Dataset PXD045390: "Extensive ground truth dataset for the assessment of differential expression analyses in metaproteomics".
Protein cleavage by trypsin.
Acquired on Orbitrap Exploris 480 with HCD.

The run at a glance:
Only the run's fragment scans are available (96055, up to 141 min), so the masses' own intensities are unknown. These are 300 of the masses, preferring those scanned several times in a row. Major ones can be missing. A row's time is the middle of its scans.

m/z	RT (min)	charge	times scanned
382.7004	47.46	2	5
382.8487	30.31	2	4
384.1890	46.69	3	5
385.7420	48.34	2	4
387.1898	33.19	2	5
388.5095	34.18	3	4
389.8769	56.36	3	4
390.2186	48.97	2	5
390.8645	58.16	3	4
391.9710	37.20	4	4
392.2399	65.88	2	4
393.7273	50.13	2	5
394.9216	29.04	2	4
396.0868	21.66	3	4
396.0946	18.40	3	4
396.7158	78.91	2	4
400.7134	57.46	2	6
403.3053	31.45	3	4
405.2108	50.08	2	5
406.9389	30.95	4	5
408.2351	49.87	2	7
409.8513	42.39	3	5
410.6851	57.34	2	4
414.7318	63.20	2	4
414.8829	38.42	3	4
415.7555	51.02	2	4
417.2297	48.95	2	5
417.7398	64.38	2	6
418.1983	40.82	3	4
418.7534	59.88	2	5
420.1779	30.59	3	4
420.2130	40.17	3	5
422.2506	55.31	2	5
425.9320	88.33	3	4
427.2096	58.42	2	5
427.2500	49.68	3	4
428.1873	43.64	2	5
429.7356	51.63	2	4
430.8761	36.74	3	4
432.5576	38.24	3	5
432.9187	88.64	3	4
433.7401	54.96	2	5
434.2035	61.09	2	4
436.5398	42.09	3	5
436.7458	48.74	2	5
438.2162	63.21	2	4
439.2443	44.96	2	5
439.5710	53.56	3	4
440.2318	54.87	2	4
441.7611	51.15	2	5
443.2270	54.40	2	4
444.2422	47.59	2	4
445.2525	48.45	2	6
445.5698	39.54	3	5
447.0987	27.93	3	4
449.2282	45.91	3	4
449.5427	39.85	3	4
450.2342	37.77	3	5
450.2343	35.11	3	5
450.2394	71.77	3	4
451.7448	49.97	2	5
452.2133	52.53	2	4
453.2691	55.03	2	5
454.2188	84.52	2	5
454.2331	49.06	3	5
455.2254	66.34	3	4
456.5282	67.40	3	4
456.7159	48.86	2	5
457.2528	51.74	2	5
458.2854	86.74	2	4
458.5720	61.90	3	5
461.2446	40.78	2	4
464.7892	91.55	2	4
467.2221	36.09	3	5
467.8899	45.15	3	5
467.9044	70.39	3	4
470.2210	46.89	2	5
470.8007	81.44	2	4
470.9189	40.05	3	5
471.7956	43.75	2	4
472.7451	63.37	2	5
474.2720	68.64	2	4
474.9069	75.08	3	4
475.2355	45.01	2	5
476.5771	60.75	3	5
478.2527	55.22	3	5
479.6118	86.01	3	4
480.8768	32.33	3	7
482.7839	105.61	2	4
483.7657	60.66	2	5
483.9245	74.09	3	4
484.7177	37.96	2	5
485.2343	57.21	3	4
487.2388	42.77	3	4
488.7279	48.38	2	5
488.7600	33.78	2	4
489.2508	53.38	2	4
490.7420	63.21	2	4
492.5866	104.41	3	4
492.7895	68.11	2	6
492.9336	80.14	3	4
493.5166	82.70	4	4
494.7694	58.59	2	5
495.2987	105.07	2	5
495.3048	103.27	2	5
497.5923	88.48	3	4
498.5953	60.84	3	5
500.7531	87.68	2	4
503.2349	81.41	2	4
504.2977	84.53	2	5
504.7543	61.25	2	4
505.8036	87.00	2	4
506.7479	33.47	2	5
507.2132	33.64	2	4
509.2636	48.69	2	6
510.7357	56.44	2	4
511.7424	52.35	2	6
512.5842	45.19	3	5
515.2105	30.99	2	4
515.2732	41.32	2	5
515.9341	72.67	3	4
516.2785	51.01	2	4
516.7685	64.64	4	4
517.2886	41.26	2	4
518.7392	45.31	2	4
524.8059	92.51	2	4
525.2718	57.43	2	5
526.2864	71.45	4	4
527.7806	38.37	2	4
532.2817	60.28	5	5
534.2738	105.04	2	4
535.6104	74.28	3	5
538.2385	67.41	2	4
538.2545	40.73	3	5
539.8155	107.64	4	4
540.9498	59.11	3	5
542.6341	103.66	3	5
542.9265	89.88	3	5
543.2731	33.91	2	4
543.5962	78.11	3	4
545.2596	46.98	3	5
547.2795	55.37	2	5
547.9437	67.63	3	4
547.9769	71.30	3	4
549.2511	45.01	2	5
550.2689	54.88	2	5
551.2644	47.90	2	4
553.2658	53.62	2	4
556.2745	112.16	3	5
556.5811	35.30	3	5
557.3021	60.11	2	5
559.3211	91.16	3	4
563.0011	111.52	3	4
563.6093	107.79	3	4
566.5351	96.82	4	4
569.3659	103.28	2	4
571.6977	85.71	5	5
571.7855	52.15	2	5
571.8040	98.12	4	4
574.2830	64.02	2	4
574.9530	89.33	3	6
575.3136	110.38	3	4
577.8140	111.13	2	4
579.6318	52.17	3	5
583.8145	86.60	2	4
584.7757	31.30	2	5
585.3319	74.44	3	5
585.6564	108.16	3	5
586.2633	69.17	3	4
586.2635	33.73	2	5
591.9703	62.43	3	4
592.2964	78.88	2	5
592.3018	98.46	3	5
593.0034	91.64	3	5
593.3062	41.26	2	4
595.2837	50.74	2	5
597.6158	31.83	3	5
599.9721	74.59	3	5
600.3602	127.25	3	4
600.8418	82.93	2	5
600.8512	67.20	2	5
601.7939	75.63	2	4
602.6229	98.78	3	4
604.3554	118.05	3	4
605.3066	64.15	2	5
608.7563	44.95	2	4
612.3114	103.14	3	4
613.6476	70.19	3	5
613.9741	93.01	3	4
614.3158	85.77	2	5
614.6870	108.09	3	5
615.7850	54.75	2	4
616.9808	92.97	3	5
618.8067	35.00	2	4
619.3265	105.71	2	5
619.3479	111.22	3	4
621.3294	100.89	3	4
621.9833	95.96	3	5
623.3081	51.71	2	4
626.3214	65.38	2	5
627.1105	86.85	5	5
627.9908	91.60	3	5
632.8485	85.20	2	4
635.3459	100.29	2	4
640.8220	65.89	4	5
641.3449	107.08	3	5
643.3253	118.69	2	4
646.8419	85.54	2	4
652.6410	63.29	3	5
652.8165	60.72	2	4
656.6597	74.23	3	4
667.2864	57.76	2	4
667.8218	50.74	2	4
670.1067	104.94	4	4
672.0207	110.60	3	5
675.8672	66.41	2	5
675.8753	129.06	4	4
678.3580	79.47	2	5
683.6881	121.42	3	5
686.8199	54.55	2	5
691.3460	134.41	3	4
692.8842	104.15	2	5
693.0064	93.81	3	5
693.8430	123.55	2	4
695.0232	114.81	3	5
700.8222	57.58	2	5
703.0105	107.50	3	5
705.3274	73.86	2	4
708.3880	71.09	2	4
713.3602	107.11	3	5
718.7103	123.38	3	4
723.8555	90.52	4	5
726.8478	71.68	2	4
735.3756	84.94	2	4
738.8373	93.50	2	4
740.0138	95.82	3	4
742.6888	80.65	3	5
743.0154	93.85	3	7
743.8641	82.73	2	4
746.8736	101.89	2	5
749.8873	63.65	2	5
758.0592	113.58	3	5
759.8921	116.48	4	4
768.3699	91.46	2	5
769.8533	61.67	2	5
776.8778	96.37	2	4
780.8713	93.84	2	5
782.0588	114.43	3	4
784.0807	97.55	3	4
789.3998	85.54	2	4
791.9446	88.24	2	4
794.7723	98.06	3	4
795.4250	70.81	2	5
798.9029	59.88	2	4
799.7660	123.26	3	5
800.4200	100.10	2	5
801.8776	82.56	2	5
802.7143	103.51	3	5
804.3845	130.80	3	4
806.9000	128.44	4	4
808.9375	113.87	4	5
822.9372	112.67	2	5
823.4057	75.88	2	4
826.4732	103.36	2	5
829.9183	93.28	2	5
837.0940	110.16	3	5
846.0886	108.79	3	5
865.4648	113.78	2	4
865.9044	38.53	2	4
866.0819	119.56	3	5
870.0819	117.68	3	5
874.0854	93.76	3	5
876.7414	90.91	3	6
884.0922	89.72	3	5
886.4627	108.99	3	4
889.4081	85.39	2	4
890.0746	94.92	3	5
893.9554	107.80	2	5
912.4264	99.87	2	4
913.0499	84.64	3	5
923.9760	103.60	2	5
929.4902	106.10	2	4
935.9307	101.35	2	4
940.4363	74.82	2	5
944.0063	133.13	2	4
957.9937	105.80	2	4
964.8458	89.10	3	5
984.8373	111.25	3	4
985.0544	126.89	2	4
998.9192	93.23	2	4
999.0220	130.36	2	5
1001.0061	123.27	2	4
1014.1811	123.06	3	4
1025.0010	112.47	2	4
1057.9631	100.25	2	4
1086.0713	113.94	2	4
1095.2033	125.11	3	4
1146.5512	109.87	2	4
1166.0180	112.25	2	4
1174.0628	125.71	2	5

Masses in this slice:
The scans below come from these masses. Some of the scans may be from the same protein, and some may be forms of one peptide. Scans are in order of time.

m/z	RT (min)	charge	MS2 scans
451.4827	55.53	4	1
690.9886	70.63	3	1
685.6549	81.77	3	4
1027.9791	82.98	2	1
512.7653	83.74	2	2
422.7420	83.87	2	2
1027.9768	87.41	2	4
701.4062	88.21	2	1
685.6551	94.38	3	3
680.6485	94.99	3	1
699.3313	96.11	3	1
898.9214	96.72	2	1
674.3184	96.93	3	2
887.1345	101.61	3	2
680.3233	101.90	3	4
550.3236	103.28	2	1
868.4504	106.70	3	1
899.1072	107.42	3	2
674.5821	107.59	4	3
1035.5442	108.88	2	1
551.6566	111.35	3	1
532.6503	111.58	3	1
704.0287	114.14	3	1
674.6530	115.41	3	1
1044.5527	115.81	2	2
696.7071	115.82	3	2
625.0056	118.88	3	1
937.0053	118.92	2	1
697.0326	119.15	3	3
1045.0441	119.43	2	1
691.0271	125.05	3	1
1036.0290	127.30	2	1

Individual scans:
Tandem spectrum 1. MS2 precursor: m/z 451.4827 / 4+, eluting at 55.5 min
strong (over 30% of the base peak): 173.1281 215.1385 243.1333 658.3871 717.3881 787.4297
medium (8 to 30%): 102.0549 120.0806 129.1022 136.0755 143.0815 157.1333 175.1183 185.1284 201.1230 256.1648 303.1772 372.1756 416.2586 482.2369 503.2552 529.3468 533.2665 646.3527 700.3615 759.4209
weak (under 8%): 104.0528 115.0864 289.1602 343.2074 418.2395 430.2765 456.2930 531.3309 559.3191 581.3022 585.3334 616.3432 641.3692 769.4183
Peak labels:
102.05,a1
104.05,imm(M)
175.12,y1
482.24,b5-H2O
531.33,y4
581.30,b6-H2O
759.42,y6
Best match: EGNKAVAAGMNPMDLKR picked at isotope +1
Assignment confidence: 60%
Close rivals: none close
From: Chaperonin GroEL 1 (groEL1, Q1MKX4, Rhizobium johnstonii) (or a close relative), if the peptide is right

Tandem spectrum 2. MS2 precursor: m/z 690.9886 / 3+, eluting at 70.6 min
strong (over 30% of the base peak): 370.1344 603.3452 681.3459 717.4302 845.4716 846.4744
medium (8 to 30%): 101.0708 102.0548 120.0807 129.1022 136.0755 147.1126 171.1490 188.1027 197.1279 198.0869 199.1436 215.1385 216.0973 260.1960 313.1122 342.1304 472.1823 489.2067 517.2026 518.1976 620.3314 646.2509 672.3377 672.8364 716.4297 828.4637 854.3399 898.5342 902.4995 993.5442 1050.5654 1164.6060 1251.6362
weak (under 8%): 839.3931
Peak labels:
101.07,imm(Q)
102.05,a1
120.08,imm(F)
215.14,a2
Best match: EIELEDKFENM(ox)GAQM(ox)VR
Assignment confidence: 60%
Close rivals: none close
From: Chaperonin GroEL 1 (groEL1, Q1MKX4, Rhizobium johnstonii) (or a close relative), if the peptide is right

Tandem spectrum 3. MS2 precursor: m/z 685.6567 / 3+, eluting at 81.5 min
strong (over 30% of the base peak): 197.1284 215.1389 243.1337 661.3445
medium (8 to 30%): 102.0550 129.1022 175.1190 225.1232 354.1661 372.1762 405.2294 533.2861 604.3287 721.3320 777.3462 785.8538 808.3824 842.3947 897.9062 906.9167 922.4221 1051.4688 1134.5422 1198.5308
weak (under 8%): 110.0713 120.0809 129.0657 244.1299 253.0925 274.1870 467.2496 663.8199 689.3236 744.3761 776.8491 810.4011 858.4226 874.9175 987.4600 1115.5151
Peak labels:
102.06,a1
120.08,imm(F)
129.07,internal-GA
175.12,y1
215.14,a2
225.12,b2-H2O
243.13,b2
244.13,internal-DK
274.19,y2
354.17,b3-H2O
372.18,b3
405.23,y3
467.25,b4-H2O
533.29,y4
604.33,y5
661.34,y6
663.82,y11^2
721.33,y12^2
776.85,y13-H2O^2
777.35,y13-NH3^2
785.85,y13^2
808.38,y7
810.40,y14-CH4SO^2
842.39,y14^2
858.42,y8-CH4SO
874.92,y15-CH4SO^2
897.91,y15-H2O^2
906.92,y15^2
922.42,y8
987.46,b8-NH3
1051.47,y9
1134.54,y10-CH4SO
1198.53,y10
Best match: EIELEDKFENM(ox)GAQMVR
Assignment confidence: 99%
Close rivals: none close
From: Chaperonin GroEL 1 (groEL1, Q1MKX4, Rhizobium johnstonii) (or a close relative)

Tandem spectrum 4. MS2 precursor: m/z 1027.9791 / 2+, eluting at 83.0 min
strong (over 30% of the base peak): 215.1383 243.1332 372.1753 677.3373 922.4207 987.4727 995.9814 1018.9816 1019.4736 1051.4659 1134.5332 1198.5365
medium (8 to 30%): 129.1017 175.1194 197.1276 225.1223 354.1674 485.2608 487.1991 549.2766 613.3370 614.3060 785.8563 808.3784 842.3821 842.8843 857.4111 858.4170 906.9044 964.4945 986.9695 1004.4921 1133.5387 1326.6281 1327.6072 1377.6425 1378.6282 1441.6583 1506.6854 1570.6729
Same neutral mass as scan 3, at another charge. A modification may sit on another residue here, which would move the fragments between the two sites. The peaks in common include that scan's y1, y7, y8, y9, y10, y13^2, y14^2 and y15^2.
Peak labels:
175.12,y1
215.14,a2
225.12,b2-H2O
243.13,b2
354.17,b3-H2O
372.18,b3
485.26,b4
487.20,internal-ELED
549.28,y4
613.34,y6-CH4SO
614.31,b5
677.34,y6
785.86,y13^2
808.38,y7
842.38,y14^2
842.88,y14^2 13C
857.41,b7
906.90,y15^2
922.42,y8
987.47,b8-NH3
995.98,precursor-CH4SO^2
1004.49,b8
1018.98,precursor-H2O^2
1019.47,precursor-NH3^2
1051.47,y9
1133.54,b9
1134.53,y10-CH4SO
1198.54,y10
1326.63,y11
1378.63,b11
1441.66,y12
1506.69,b13
1570.67,y13
Best match: EIELEDKFENMGAQM(ox)VR
Assignment confidence: 99%
Close rivals: none close
From: Chaperonin GroEL 1 (groEL1, Q1MKX4, Rhizobium johnstonii) (or a close relative)

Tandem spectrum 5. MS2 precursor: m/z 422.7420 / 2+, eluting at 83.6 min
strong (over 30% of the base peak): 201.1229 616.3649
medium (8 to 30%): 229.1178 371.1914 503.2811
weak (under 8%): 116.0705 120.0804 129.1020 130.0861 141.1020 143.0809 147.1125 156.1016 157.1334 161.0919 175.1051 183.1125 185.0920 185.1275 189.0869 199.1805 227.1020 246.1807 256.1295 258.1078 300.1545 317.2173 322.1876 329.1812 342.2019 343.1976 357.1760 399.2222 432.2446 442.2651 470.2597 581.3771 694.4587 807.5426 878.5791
Peak labels:
129.10,y1-H2O
130.09,y1-NH3
147.11,y1
157.13,internal-LA-CO
185.13,internal-LA
201.12,a2
229.12,b2
246.18,y2
258.11,internal-ADA
300.15,internal-LAD
317.22,y3
342.20,b3
357.18,internal-ADAV
371.19,internal-LADA
432.24,y4
503.28,y5
616.36,y6
Best match: DILADAVK
Assignment confidence: 99%
Close rivals: none close
From: Chaperonin GroEL 1 (groEL1, Q1MKX4, Rhizobium johnstonii) (or a close relative)

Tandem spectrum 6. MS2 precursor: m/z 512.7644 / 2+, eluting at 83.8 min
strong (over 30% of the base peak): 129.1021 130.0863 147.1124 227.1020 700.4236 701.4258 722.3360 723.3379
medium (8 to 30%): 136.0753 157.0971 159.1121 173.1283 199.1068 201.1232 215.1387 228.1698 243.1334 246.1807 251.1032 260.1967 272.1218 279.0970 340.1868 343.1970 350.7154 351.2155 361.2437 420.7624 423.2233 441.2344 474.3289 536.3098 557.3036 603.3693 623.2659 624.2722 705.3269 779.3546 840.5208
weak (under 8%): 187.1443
Peak labels:
129.10,a2
130.09,y1-NH3
147.11,y1
157.10,b2
228.17,y2-H2O
246.18,y2
272.12,b3
779.35,b8
Best match: GVDILADAVK with an aluminium ion in place of three protons (+23.958 Da); the site is not settled
Assignment confidence: 40%
Close rivals: none close
From: Chaperonin GroEL 1 (groEL1, Q1MKX4, Rhizobium johnstonii) (or a close relative), if the peptide is right

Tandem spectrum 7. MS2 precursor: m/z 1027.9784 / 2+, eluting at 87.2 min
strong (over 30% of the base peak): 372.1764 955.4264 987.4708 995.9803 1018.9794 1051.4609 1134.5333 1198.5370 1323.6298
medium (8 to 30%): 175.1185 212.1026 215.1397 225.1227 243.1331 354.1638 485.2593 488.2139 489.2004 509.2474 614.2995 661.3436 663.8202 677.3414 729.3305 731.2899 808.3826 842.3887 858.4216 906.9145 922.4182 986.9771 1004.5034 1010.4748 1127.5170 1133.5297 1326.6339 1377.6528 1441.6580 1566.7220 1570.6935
The same precursor as scan 4, but 4 min later. Shared peaks include that scan's y8, y9, y10, y11, y12, y13, y14^2 and y15^2.
Peak labels:
175.12,y1
215.14,a2
225.12,b2-H2O
243.13,b2
354.16,b3-H2O
372.18,b3
485.26,b4
614.30,b5
663.82,y11^2
677.34,y6
729.33,b6
808.38,y7
842.39,y14^2
858.42,y8-CH4SO
906.91,y15^2
922.42,y8
987.47,b8-NH3
995.98,precursor-CH4SO^2
1004.50,b8
1018.98,precursor-H2O^2
1051.46,y9
1133.53,b9
1134.53,y10-CH4SO
1198.54,y10
1326.63,y11
1377.65,y12-CH4SO
1441.66,y12
1570.69,y13
Best match: EIELEDKFENMGAQM(ox)VR
Assignment confidence: 60%
Close rivals: EIELEDKFENM(ox)GAQMVR (40%)
Too few site-determining ions to place the modification firmly.
From: Chaperonin GroEL 1 (groEL1, Q1MKX4, Rhizobium johnstonii) (or a close relative)

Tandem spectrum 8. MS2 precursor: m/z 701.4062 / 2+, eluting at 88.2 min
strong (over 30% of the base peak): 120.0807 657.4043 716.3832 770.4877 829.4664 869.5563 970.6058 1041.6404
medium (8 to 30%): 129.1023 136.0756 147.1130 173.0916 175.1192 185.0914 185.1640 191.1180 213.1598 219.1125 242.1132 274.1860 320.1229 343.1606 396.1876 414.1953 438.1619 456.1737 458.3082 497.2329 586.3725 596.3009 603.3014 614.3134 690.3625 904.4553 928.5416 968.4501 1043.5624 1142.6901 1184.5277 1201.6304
Peak labels:
173.09,internal-TA
175.12,y1
185.16,internal-VL-CO
213.16,internal-VL
242.11,b3-H2O
274.19,y2
343.16,b4-H2O
414.20,b5-H2O
458.31,y4
586.37,y5
614.31,b7-H2O
657.40,y6
770.49,y7
869.56,y8
970.61,y9
1041.64,y10
1142.69,y11
Best match: GTTTATVLAQAIVR
Assignment confidence: 99%
Close rivals: none close
From: Chaperonin GroEL 1 (groEL1, Q1MKX4, Rhizobium johnstonii) (or a close relative)

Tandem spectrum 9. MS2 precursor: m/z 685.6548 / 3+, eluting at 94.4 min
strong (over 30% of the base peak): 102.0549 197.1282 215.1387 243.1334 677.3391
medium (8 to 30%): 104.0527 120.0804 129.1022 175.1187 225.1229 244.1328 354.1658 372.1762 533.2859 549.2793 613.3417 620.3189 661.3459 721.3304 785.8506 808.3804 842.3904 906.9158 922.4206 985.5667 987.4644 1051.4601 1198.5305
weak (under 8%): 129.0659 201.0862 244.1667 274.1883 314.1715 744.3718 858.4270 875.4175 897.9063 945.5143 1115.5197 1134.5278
The same neutral mass as scan 4, at another charge, but 11 min later. Recurring here: that scan's y6, y7, y8, y9, y10, y13^2, y14^2 and y15^2.
Peak labels:
102.05,a1
104.05,imm(M)
120.08,imm(F)
129.07,internal-GA
175.12,y1
215.14,a2
225.12,b2-H2O
243.13,b2
274.19,y2
354.17,b3-H2O
372.18,b3
549.28,y4
613.34,y6-CH4SO
620.32,y5
677.34,y6
721.33,y12^2
785.85,y13^2
808.38,y7
842.39,y14^2
858.43,y8-CH4SO
897.91,y15-H2O^2
906.92,y15^2
922.42,y8
987.46,b8-NH3
1051.46,y9
1115.52,b9-H2O
1134.53,y10-CH4SO
1198.53,y10
Best match: EIELEDKFENMGAQM(ox)VR
Assignment confidence: 98%
Close rivals: none close
From: Chaperonin GroEL 1 (groEL1, Q1MKX4, Rhizobium johnstonii) (or a close relative)

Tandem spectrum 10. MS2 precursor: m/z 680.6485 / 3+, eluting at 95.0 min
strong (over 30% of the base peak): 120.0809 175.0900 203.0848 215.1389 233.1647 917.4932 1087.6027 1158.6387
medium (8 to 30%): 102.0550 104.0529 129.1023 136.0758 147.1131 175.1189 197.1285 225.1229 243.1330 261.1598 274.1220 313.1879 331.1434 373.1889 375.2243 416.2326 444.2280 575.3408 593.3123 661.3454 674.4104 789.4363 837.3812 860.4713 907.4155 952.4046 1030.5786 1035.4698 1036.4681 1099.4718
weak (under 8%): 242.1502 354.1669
Compared with scan 9, this peptide measures about 15.02 Da lighter. Recurring here: that scan's b2 and y1. Shifted by that mass: scan 9's y8 to 907.42.
Peak labels:
102.06,a1
104.05,imm(M)
120.08,imm(F)
175.12,y1
215.14,a2
225.12,b2-H2O
243.13,b2
331.14,internal-AQM
354.17,b3-H2O
661.35,y6
907.42,y8
1036.47,y9
Best match: EIELEDKFEN(deam)MGAQMVR
Assignment confidence: 75%
Close rivals: none close
From: Chaperonin GroEL 1 (groEL1, Q1MKX4, Rhizobium johnstonii) (or a close relative), if the peptide is right

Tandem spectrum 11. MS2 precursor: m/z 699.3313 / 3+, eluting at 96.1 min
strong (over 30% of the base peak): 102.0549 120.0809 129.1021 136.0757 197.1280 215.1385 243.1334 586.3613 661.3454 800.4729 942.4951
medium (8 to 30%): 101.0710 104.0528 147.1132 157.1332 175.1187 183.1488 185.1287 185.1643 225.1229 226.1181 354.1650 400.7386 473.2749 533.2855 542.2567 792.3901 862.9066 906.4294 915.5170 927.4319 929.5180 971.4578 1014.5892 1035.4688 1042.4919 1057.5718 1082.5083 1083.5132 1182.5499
Against scan 3, this peptide measures about 41.02 Da heavier. Recurring here: that scan's b2, y1, y4 and y6. Shifted by that mass, divided by the ion's charge: that scan's y14^2 to 862.91, y15^2 to 927.43.
Peak labels:
101.07,imm(Q)
102.05,a1
104.05,imm(M)
120.08,imm(F)
175.12,y1
215.14,a2
225.12,b2-H2O
243.13,b2
354.17,b3-H2O
533.29,y4
661.35,y6
792.39,y7
862.91,y14^2
906.43,y8
927.43,y15^2
1035.47,y9
1182.55,y10
Best match: EIELEDK(cam)FENMGAQMVR
Assignment confidence: 65%
Close rivals: none close
From: Chaperonin GroEL 1 (groEL1, Q1MKX4, Rhizobium johnstonii) (or a close relative), if the peptide is right

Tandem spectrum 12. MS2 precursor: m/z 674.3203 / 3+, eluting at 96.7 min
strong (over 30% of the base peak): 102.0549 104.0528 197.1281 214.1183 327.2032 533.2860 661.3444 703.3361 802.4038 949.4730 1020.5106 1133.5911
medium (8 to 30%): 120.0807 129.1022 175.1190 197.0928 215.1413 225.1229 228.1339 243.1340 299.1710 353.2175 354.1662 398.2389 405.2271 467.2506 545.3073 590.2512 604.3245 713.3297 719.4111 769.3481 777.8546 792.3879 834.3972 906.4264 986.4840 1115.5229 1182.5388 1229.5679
Against scan 3, this peptide measures about 34.01 Da lighter. The peaks in common include scan 3's b2, y1, y3, y4, y5 and y6.
Peak labels:
102.05,a1
104.05,imm(M)
120.08,imm(F)
175.12,y1
215.14,a2
225.12,b2-H2O
243.13,b2
354.17,b3
405.23,y3
467.25,b4
533.29,y4
604.32,y5
661.34,y6
713.33,y12^2
769.35,y13-NH3^2
777.85,y13^2
792.39,y7
834.40,y14^2
906.43,y8
986.48,b8
1115.52,b9
1182.54,y10
1229.57,b10
Best match: EIE(-h2o)LEDKFENMGAQMVR
Assignment confidence: 85%
Close rivals: none close
From: Chaperonin GroEL 1 (groEL1, Q1MKX4, Rhizobium johnstonii) (or a close relative)

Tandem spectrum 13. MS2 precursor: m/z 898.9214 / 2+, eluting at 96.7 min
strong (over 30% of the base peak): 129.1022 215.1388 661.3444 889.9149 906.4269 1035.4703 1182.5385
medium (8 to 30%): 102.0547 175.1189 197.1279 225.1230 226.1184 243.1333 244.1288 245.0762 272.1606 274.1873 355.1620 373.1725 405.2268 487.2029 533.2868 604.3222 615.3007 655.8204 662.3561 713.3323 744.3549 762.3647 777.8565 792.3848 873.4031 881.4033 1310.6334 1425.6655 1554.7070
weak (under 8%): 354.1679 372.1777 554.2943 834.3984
Compared with scan 12, the neutral mass is about 224.11 Da lighter. Recurring here: scan 12's y5, y6, y7, y8, y10, y12^2, y13^2 and y14^2. Moved by the same mass: that scan's b8 to 762.36 (b6 here).
Peak labels:
102.05,a1
175.12,y1
215.14,a2
225.12,b2-H2O
243.13,b2
244.13,internal-DK
245.08,internal-ED
274.19,y2
354.17,b3-H2O
355.16,internal-EDK-H2O
372.18,b3
373.17,internal-EDK
405.23,y3
487.20,b4
533.29,y4
604.32,y5
615.30,b5
655.82,y11^2
661.34,y6
713.33,y12^2
744.35,b6-H2O
762.36,b6
777.86,y13^2
792.38,y7
834.40,y14^2
873.40,b7-H2O
889.91,precursor-H2O^2
906.43,y8
1035.47,y9
1182.54,y10
1310.63,y11
1425.67,y12
1554.71,y13
Best match: ELEDKFENMGAQMVR
Assignment confidence: 99%
Close rivals: none close
From: Chaperonin GroEL 1 (groEL1, Q1MKX4, Rhizobium johnstonii) (or a close relative)

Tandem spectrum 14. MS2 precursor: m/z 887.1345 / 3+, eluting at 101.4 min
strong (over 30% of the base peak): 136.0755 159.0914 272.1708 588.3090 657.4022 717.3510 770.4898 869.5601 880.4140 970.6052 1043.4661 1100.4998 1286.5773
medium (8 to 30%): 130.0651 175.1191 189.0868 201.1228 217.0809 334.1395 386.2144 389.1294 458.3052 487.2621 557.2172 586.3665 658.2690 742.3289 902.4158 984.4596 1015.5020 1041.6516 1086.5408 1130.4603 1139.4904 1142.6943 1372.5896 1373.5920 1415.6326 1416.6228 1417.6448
Peak labels:
175.12,y1
201.12,a2
458.31,y4
586.37,y5
657.40,y6
770.49,y7
869.56,y8
902.42,b8
970.61,y9
1015.50,b9
1041.65,y10
1086.54,b10
1142.69,y11
Best match: EVASK(cam)TNDIAGDGTTTATVLAQAIVR
Assignment confidence: 20%
Close rivals: EVASK(cam)TNDLAGDGTTTATVLAQAIVR (20%)
The sequence fits with Ile and with Leu.
From: Chaperonin GroEL 1 (groEL1, Q1MKX4, Rhizobium johnstonii) (or a close relative), if the peptide is right

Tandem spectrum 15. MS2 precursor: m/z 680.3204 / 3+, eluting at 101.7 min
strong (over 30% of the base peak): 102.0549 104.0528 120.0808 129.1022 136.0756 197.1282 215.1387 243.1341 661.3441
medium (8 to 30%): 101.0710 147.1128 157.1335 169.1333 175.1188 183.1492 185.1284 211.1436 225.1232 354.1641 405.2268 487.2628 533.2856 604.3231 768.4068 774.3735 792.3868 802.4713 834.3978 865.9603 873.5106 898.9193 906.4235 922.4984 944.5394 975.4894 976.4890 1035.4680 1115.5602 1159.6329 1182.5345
Relative to scan 9, this peptide measures about 16.00 Da lighter. The peaks in common include that scan's b2 and y1. Moved by the same mass: that scan's y4 to 533.29, y5 to 604.32, y6 to 661.34, y7 to 792.39, y8 to 906.42.
Peak labels:
101.07,imm(Q)
102.05,a1
104.05,imm(M)
120.08,imm(F)
175.12,y1
215.14,a2
225.12,b2-H2O
243.13,b2
354.16,b3-H2O
405.23,y3
533.29,y4
604.32,y5
661.34,y6
792.39,y7
834.40,y14^2
898.92,y15^2
906.42,y8
1035.47,y9
1182.53,y10
Best match: EIELEDKFENMGAQMVR
Assignment confidence: 99%
Close rivals: none close
From: Chaperonin GroEL 1 (groEL1, Q1MKX4, Rhizobium johnstonii) (or a close relative)
Apparently also in the isolation window: VPLAGC(cam)GILGSAAALDKDIAK/3 at m/z 680.71, with y1 147.11, b2 197.13, b8 768.41, y7 802.47, y9 944.54, y12 1159.63

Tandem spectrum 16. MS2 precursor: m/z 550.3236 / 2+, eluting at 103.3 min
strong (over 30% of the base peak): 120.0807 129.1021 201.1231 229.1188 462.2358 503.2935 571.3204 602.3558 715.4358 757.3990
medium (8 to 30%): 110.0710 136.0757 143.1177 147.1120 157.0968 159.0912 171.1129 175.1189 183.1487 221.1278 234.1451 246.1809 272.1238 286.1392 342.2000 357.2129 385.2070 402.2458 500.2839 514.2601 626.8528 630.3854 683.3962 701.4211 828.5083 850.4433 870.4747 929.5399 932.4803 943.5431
Peak labels:
129.10,y1-H2O
143.12,a2
147.11,y1
171.11,b2
246.18,y2
286.14,b3
630.39,y6
701.42,y7
929.54,y9
Best match: GIDLAVDAVVK
Assignment confidence: 55%
Close rivals: GIDLAVADVVK (35%)
Different peptides fit this precursor.
From: a variant or close relative of Chaperonin GroEL 1 (groEL1, Q1MKX4, Rhizobium johnstonii), if the peptide is right

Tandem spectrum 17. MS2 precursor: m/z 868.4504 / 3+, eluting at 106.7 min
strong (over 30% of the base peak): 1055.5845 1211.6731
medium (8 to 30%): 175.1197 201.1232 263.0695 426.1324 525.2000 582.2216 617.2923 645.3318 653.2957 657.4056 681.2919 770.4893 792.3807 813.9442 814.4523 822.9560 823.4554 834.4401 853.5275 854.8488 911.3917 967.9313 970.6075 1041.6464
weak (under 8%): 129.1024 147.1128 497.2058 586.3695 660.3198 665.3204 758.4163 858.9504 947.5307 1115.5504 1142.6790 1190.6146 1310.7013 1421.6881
Peak labels:
175.12,y1
201.12,a2
586.37,y5
657.41,y6
770.49,y7
813.94,y17-H2O^2
814.45,y17-H2O^2 13C
822.96,y17^2
823.46,y17^2 13C
970.61,y9
1041.65,y10
Best match: EVASKTN(deam)DIAGDGTTTATVLAQAIVR
Assignment confidence: 35%
Close rivals: EVASKTN(deam)DLAGDGTTTATVLAQAIVR (35%); EVASKTNDIAGDGTTTATVLAQAIVR picked at isotope +1 (5%)
From: Chaperonin GroEL 1 (groEL1, Q1MKX4, Rhizobium johnstonii) (or a close relative), if the peptide is right

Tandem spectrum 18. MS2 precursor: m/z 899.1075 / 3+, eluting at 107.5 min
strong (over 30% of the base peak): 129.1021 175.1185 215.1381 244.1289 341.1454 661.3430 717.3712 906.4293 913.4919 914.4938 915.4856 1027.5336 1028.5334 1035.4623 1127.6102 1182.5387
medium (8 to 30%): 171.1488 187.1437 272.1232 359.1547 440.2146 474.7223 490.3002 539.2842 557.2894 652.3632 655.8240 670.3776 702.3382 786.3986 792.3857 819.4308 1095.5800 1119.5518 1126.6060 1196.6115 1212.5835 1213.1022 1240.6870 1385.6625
Compared with scan 15, this peptide measures about 656.36 Da heavier. Recurring here: scan 15's y1, y6, y7, y8, y9 and y10.
Peak labels:
175.12,y1
244.13,a3
272.12,b3
341.15,b4-H2O
359.15,b4
440.21,b5-H2O
655.82,y11^2
661.34,y6
786.40,b8
792.39,y7
906.43,y8
1028.53,b10
1035.46,y9
1119.55,y19^2
1182.54,y10
1212.58,y21^2
1385.66,b13
Best match: DGVSVAKEIELEDKFENMGAQMVR
Assignment confidence: 99%
Close rivals: none close
From: Chaperonin GroEL 1 (groEL1, Q1MKX4, Rhizobium johnstonii) (or a close relative)
Apparently also in the isolation window: TLVDGALVNPVPVSVC(cam)R/2 at m/z 898.49, with b2 215.14, b6 557.29, b7 670.38, y6 717.37, y8 913.49, y9 1027.53, y10 1126.61

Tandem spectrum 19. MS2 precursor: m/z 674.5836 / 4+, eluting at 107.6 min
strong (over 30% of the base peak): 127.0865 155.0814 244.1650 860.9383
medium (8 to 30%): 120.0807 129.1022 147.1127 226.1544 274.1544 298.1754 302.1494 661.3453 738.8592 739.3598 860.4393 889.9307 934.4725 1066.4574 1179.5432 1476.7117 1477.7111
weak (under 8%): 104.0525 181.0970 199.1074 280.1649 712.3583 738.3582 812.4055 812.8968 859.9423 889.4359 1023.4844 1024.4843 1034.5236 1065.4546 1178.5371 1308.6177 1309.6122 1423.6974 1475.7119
Peak labels:
104.05,imm(M)
120.08,imm(F)
661.35,y6
889.93,y15-H2O^2
Best match: DGVSVAKEIELEDKFENMGAQMVR
Assignment confidence: 60%
Close rivals: none close
From: Chaperonin GroEL 1 (groEL1, Q1MKX4, Rhizobium johnstonii) (or a close relative), if the peptide is right

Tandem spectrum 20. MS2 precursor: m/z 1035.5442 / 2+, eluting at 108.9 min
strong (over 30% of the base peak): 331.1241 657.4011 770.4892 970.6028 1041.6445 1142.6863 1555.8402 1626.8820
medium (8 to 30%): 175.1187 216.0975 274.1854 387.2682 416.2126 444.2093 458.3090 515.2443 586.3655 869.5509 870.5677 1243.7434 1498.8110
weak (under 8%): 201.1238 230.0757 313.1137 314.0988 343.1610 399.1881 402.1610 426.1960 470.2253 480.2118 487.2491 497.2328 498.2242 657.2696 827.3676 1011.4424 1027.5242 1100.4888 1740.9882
Peak labels:
175.12,y1
201.12,internal-TV
216.10,b2
230.08,internal-ND
274.19,y2
313.11,b3-H2O
314.10,b3-NH3
331.12,b3
343.16,internal-NDI
387.27,y3
416.21,a4
426.20,b4-H2O
444.21,b4
458.31,y4
487.25,a5
497.23,b5-H2O
498.22,b5-NH3
515.24,b5
586.37,y5
657.40,y6
770.49,y7
869.55,y8
970.60,y9
1011.44,b11-H2O
1041.64,y10
1100.49,b12
1142.69,y11
1243.74,y12
1498.81,y15
1555.84,y16
1626.88,y17
Best match: TNDIAGD(-h2o)GTTTATVLAQAIVR
Assignment confidence: 30%
Close rivals: TNDLAGD(-h2o)GTTTATVLAQAIVR (30%); TNDIAGDGT(-h2o)TTATVLAQAIVR (30%)
From: Chaperonin GroEL 1 (groEL1, Q1MKX4, Rhizobium johnstonii) (or a close relative)

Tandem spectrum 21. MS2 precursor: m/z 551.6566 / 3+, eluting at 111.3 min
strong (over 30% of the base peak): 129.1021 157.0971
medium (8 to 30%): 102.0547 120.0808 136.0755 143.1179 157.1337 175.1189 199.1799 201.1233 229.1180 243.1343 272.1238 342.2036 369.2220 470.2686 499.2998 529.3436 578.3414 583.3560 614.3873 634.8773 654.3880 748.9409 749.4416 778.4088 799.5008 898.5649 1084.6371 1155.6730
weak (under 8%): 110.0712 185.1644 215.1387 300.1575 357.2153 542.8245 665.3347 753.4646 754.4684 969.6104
Peak labels:
129.10,a2
157.10,b2
201.12,internal-VT
215.14,internal-TL
229.12,internal-DI
272.12,b3
300.16,internal-LAD
342.20,internal-DIL
542.82,y10^2
578.34,y11^2
614.39,y6
634.88,y12^2
748.94,y14^2
749.44,y14^2 13C
799.50,y7
898.56,y8
969.61,y9
1084.64,y10
1155.67,y11
Best match: GVDILADAVK(cam)VTLGPK
Assignment confidence: 90%
Close rivals: none close
From: Chaperonin GroEL 1 (groEL1, Q1MKX4, Rhizobium johnstonii) (or a close relative)

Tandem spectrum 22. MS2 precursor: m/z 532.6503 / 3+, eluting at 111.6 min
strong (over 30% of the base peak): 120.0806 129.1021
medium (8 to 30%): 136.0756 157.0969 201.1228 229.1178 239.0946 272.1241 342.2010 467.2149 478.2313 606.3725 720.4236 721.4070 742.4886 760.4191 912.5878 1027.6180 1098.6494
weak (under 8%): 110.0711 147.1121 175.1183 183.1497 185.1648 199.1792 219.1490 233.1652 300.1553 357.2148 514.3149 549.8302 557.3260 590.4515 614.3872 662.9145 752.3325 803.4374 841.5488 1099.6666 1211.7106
Compared with scan 21, this peptide measures about 57.02 Da lighter. Recurring here: scan 21's b2, b3 and y6. Moved by the same mass, divided by the ion's charge: that scan's y7 to 742.49, y8 to 841.55, y9 to 912.59, y10 to 1027.62, y10^2 to 514.31.
Peak labels:
129.10,a2
147.11,y1
157.10,b2
201.12,internal-VT
229.12,internal-DI
272.12,b3
300.16,internal-LAD
342.20,internal-DIL
514.31,y10^2
549.83,y11^2
606.37,y12^2
614.39,y6
662.91,y13^2
720.42,y14^2
742.49,y7
841.55,y8
912.59,y9
1027.62,y10
1098.65,y11
Best match: GVDILADAVKVTLGPK
Assignment confidence: 99%
Close rivals: none close
From: Chaperonin GroEL 1 (groEL1, Q1MKX4, Rhizobium johnstonii) (or a close relative)

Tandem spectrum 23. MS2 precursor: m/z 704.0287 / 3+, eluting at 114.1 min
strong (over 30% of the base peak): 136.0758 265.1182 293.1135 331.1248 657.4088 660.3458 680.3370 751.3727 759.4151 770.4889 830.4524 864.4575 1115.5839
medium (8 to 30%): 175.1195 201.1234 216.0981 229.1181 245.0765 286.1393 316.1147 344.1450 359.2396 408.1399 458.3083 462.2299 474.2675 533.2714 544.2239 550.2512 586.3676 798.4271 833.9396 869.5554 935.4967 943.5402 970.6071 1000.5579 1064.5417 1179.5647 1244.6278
Peak labels:
175.12,y1
216.10,b2
331.12,b3
458.31,y4
586.37,y5
657.41,y6
770.49,y7
798.43,y16^2
833.94,y17^2
869.56,y8
970.61,y9
Best match: TNDIAGDGTTTATVLAQAIVR, carrying a sodium ion in place of a proton (+21.982 Da) at an undetermined site
Assignment confidence: 45%
Close rivals: TNDLAGDGTTTATVLAQAIVR with a sodium ion in place of a proton (+21.982 Da); the site is not settled (45%)
The sequence fits with Ile and with Leu.
From: Chaperonin GroEL 1 (groEL1, Q1MKX4, Rhizobium johnstonii) (or a close relative)

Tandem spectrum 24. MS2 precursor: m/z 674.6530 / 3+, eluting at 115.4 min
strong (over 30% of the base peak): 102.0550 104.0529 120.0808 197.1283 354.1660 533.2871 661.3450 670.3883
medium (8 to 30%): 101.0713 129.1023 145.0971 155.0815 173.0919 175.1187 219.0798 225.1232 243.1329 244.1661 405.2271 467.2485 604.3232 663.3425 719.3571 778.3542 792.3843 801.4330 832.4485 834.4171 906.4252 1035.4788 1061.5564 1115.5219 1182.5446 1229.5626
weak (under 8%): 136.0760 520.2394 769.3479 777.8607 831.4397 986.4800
Peak labels: no ion series assigned
Best match: none found

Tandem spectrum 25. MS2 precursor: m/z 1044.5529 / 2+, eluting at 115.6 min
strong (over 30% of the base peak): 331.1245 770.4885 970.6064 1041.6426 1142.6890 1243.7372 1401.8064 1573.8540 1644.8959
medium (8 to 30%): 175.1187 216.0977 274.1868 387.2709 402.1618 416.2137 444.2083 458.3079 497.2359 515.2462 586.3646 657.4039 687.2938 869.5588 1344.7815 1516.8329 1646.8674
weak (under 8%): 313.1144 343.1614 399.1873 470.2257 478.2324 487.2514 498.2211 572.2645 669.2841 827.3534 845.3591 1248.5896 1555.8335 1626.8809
Against scan 8, this peptide measures about 686.29 Da heavier. The peaks in common include scan 8's y4, y5, y6, y7, y8, y9, y10 and y11.
Peak labels:
175.12,y1
216.10,b2
274.19,y2
313.11,b3-H2O
331.12,b3
343.16,internal-NDI
387.27,y3
416.21,a4
444.21,b4
458.31,y4
487.25,a5
497.24,b5-H2O
498.22,b5-NH3
515.25,b5
572.26,b6
586.36,y5
657.40,y6
669.28,b7-H2O
687.29,b7
770.49,y7
827.35,b9-H2O
845.36,b9
869.56,y8
970.61,y9
1041.64,y10
1142.69,y11
1243.74,y12
1344.78,y13
1401.81,y14
1516.83,y15
1555.83,y16-H2O
1573.85,y16
1626.88,y17-H2O
1644.90,y17
Best match: TNDIAGDGTTTATVLAQAIVR
Assignment confidence: 65%
Close rivals: TNDLAGDGTTTATVLAQAIVR (30%)
The sequence fits with Ile and with Leu.
From: Chaperonin GroEL 1 (groEL1, Q1MKX4, Rhizobium johnstonii) (or a close relative)

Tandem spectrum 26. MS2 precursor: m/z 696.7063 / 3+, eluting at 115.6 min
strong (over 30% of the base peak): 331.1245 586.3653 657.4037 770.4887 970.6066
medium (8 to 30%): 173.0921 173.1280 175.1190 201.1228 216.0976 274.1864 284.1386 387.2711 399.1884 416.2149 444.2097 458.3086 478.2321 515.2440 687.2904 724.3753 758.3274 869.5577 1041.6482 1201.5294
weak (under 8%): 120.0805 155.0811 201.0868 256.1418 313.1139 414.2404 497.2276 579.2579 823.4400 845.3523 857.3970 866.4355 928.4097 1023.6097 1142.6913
Compared with scan 8, this peptide measures about 686.30 Da heavier. Shared peaks include scan 8's y4, y5, y6, y7, y8, y9, y10 and y11.
Peak labels:
155.08,internal-TA-H2O
173.09,internal-TA
173.13,internal-TV-CO
175.12,y1
201.12,internal-TV
216.10,b2
274.19,y2
313.11,b3-H2O
331.12,b3
387.27,y3
416.21,a4
444.21,b4
458.31,y4
497.23,b5-H2O
515.24,b5
586.37,y5
657.40,y6
687.29,b7
770.49,y7
845.35,b9
869.56,y8
928.41,b10-H2O
970.61,y9
1041.65,y10
1142.69,y11
1201.53,b13-H2O
Best match: TNDIAGDGTTTATVLAQAIVR
Assignment confidence: 65%
Close rivals: TNDLAGDGTTTATVLAQAIVR (30%)
The sequence fits with Ile and with Leu.
From: Chaperonin GroEL 1 (groEL1, Q1MKX4, Rhizobium johnstonii) (or a close relative)

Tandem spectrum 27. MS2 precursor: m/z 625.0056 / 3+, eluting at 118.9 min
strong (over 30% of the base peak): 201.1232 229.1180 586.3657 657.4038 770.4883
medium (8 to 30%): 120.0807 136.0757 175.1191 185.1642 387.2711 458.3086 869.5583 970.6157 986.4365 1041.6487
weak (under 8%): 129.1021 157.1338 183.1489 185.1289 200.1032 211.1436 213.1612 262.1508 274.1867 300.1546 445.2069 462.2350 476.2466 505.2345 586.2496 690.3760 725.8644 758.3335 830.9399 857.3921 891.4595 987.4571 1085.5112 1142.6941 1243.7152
Peak labels:
157.13,internal-IA-CO
175.12,y1
185.13,internal-IA
185.16,internal-VL-CO
200.10,internal-AQ
201.12,a2
213.16,internal-VL
229.12,b2
274.19,y2
300.15,b3
387.27,y3
458.31,y4
586.37,y5
657.40,y6
770.49,y7
869.56,y8
970.62,y9
986.44,b11-H2O
1041.65,y10
1085.51,b12-H2O
1142.69,y11
Best match: DIAGDGTTTATVLAQAIVR
Assignment confidence: 50%
Close rivals: DLAGDGTTTATVLAQAIVR (50%)
The sequence fits with Ile and with Leu.
From: Chaperonin GroEL 1 (groEL1, Q1MKX4, Rhizobium johnstonii) (or a close relative)

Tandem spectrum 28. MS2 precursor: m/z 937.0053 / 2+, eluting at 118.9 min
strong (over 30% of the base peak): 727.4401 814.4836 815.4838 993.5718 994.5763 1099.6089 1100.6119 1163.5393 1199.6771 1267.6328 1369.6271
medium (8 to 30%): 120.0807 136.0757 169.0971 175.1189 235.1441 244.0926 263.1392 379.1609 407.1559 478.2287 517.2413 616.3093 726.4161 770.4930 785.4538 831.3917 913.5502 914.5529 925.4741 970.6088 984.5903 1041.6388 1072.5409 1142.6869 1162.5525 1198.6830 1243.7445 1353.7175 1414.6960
Peak labels:
175.12,y1
770.49,y7
970.61,y9
1041.64,y10
1142.69,y11
1243.74,y12
Best match: DIAGDGTTTATVLAQAIVR
Assignment confidence: 45%
Close rivals: DLAGDGTTTATVLAQAIVR (45%)
The sequence fits with Ile and with Leu.
From: Chaperonin GroEL 1 (groEL1, Q1MKX4, Rhizobium johnstonii) (or a close relative)

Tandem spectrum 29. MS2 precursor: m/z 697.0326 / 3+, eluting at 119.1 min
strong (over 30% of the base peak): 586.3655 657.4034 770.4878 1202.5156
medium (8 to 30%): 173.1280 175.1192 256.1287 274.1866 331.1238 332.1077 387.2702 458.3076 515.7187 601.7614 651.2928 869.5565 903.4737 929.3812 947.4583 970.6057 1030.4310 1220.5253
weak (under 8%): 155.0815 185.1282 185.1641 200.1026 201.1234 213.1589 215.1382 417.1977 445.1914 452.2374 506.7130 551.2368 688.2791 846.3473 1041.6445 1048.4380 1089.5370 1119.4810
Peak labels:
173.13,internal-TV-CO
175.12,y1
185.13,internal-IA
185.16,internal-VL-CO
200.10,internal-AQ
201.12,internal-TV
213.16,internal-VL
274.19,y2
331.12,internal-GDGT
332.11,b3
387.27,y3
417.20,a4
445.19,b4
458.31,y4
586.37,y5
657.40,y6
688.28,b7
770.49,y7
846.35,b9
869.56,y8
929.38,b10-H2O
970.61,y9
1030.43,b11-H2O
1041.64,y10
1048.44,b11
1119.48,b12
1202.52,b13-H2O
1220.53,b13
Best match: TN(deam)DIAGDGTTTATVLAQAIVR
Assignment confidence: 50%
Close rivals: TN(deam)DLAGDGTTTATVLAQAIVR (50%)
The sequence fits with Ile and with Leu.
From: Chaperonin GroEL 1 (groEL1, Q1MKX4, Rhizobium johnstonii) (or a close relative)

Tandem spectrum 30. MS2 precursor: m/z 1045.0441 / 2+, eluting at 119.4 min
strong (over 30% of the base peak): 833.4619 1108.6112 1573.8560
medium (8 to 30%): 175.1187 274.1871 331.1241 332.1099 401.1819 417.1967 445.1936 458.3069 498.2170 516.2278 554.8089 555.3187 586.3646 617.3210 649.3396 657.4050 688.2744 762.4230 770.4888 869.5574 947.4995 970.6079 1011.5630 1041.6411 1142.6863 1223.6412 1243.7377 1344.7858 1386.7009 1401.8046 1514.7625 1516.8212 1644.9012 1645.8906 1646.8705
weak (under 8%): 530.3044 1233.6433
Peak labels:
175.12,y1
274.19,y2
331.12,internal-GDGT
332.11,b3
417.20,a4
445.19,b4
458.31,y4
498.22,b5-H2O
516.23,b5
586.36,y5
657.41,y6
688.27,b7
770.49,y7
869.56,y8
970.61,y9
1041.64,y10
1142.69,y11
1243.74,y12
1344.79,y13
1401.80,y14
1516.82,y15
1573.86,y16
1644.90,y17
1645.89,y17 13C
Best match: TN(deam)DIAGDGTTTATVLAQAIVR
Assignment confidence: 50%
Close rivals: TN(deam)DLAGDGTTTATVLAQAIVR (50%)
The sequence fits with Ile and with Leu.
From: Chaperonin GroEL 1 (groEL1, Q1MKX4, Rhizobium johnstonii) (or a close relative)

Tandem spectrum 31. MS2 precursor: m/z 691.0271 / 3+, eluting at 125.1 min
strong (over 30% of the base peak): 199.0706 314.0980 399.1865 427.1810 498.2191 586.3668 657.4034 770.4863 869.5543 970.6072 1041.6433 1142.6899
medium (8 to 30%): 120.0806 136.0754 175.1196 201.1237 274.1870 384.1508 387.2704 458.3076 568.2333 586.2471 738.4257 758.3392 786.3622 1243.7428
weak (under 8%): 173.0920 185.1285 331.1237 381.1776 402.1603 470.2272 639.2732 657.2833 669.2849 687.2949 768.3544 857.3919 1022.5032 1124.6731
Peak labels: no ion series assigned
Best match: no peptide assigned

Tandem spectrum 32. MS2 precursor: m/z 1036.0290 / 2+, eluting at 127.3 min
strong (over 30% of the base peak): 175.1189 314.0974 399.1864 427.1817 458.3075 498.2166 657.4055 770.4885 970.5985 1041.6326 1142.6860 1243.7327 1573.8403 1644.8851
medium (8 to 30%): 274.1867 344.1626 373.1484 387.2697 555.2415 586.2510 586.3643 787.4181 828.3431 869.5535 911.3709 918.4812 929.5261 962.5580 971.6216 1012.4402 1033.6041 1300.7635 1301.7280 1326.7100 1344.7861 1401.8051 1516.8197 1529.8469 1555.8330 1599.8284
Peak labels:
175.12,y1
274.19,y2
314.10,b3
387.27,y3
399.19,a4
427.18,b4
458.31,y4
498.22,b5
555.24,b6
586.36,y5
657.41,y6
770.49,y7
787.42,y16^2
828.34,b9
869.55,y8
911.37,b10-H2O
970.60,y9
1041.63,y10
1142.69,y11
1243.73,y12
1344.79,y13
1401.81,y14
1516.82,y15
1555.83,y16-H2O
1573.84,y16
1644.89,y17
Best match: TN(-nh3)DIAGDGTTTATVLAQAIVR
Assignment confidence: 20%
Close rivals: TN(-nh3)DLAGDGTTTATVLAQAIVR (20%)
The sequence fits with Ile and with Leu.
From: Chaperonin GroEL 1 (groEL1, Q1MKX4, Rhizobium johnstonii) (or a close relative), if the peptide is right

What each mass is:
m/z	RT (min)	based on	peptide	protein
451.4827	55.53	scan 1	EGNKAVAAGMNPMDLKR picked at isotope +1 (uncertain)	groEL1 (or a close relative), if the peptide is right
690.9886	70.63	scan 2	EIELEDKFENM(ox)GAQM(ox)VR (uncertain)	groEL1 (or a close relative), if the peptide is right
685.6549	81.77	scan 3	EIELEDKFENM(ox)GAQMVR	groEL1 (or a close relative)
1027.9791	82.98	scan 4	EIELEDKFENMGAQM(ox)VR	groEL1 (or a close relative)
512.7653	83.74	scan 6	GVDILADAVK and an aluminium ion in place of three protons (+23.958 Da), position not fixed by the fragments (only a guess)	groEL1 (or a close relative), if the peptide is right
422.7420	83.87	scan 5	DILADAVK	groEL1 (or a close relative)
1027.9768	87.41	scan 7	EIELEDKFENMGAQM(ox)VR (site uncertain)	groEL1 (or a close relative)
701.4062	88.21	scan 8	GTTTATVLAQAIVR	groEL1 (or a close relative)
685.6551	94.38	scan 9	EIELEDKFENMGAQM(ox)VR	groEL1 (or a close relative)
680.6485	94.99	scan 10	EIELEDKFEN(deam)MGAQMVR (uncertain)	groEL1 (or a close relative), if the peptide is right
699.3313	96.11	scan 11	EIELEDK(cam)FENMGAQMVR (uncertain)	groEL1 (or a close relative), if the peptide is right
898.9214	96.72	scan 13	ELEDKFENMGAQMVR	groEL1 (or a close relative)
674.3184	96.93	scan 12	EIE(-h2o)LEDKFENMGAQMVR	groEL1 (or a close relative)
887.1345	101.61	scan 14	EVASK(cam)TNDIAGDGTTTATVLAQAIVR (only a guess)	groEL1 (or a close relative), if the peptide is right
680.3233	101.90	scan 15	EIELEDKFENMGAQMVR	groEL1 (or a close relative)
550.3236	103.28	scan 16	GIDLAVDAVVK (uncertain)	a variant or close relative of groEL1, if the peptide is right
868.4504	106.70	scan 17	EVASKTN(deam)DIAGDGTTTATVLAQAIVR (only a guess)	groEL1 (or a close relative), if the peptide is right
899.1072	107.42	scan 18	DGVSVAKEIELEDKFENMGAQMVR	groEL1 (or a close relative)
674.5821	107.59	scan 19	DGVSVAKEIELEDKFENMGAQMVR (uncertain)	groEL1 (or a close relative), if the peptide is right
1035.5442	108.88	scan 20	TNDIAGD(-h2o)GTTTATVLAQAIVR (site uncertain)	groEL1 (or a close relative)
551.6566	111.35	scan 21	GVDILADAVK(cam)VTLGPK	groEL1 (or a close relative)
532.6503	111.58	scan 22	GVDILADAVKVTLGPK	groEL1 (or a close relative)
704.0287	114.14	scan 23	TNDIAGDGTTTATVLAQAIVR plus a sodium ion in place of a proton (+21.982 Da), site not determined (I or L uncertain)	groEL1 (or a close relative)
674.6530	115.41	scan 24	not assigned	-
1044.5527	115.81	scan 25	TNDIAGDGTTTATVLAQAIVR (I or L uncertain)	groEL1 (or a close relative)
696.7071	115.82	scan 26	TNDIAGDGTTTATVLAQAIVR (I or L uncertain)	groEL1 (or a close relative)
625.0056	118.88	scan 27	DIAGDGTTTATVLAQAIVR (I or L uncertain)	groEL1 (or a close relative)
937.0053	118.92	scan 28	DIAGDGTTTATVLAQAIVR (I or L uncertain)	groEL1 (or a close relative)
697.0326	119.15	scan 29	TN(deam)DIAGDGTTTATVLAQAIVR (I or L uncertain)	groEL1 (or a close relative)
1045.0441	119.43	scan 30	TN(deam)DIAGDGTTTATVLAQAIVR (I or L uncertain)	groEL1 (or a close relative)
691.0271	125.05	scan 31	not assigned	-
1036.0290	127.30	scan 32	TN(-nh3)DIAGDGTTTATVLAQAIVR (only a guess)	groEL1 (or a close relative), if the peptide is right

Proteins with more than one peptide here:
- Scans 3, 4, 5, 7, 8, 9, 12, 13, 15, 18, 20, 21, 22, 23, 25, 26, 27, 28, 29 and 30: 8 peptides of Chaperonin GroEL 1 (groEL1, Q1MKX4, Rhizobium johnstonii). These scans cover residues 19-34, 52-75 and 81-101 of its 547 residues. Each could also come from a close relative. Scans 1, 2, 6, 10, 11, 14, 16, 17, 19 and 32 may belong here too.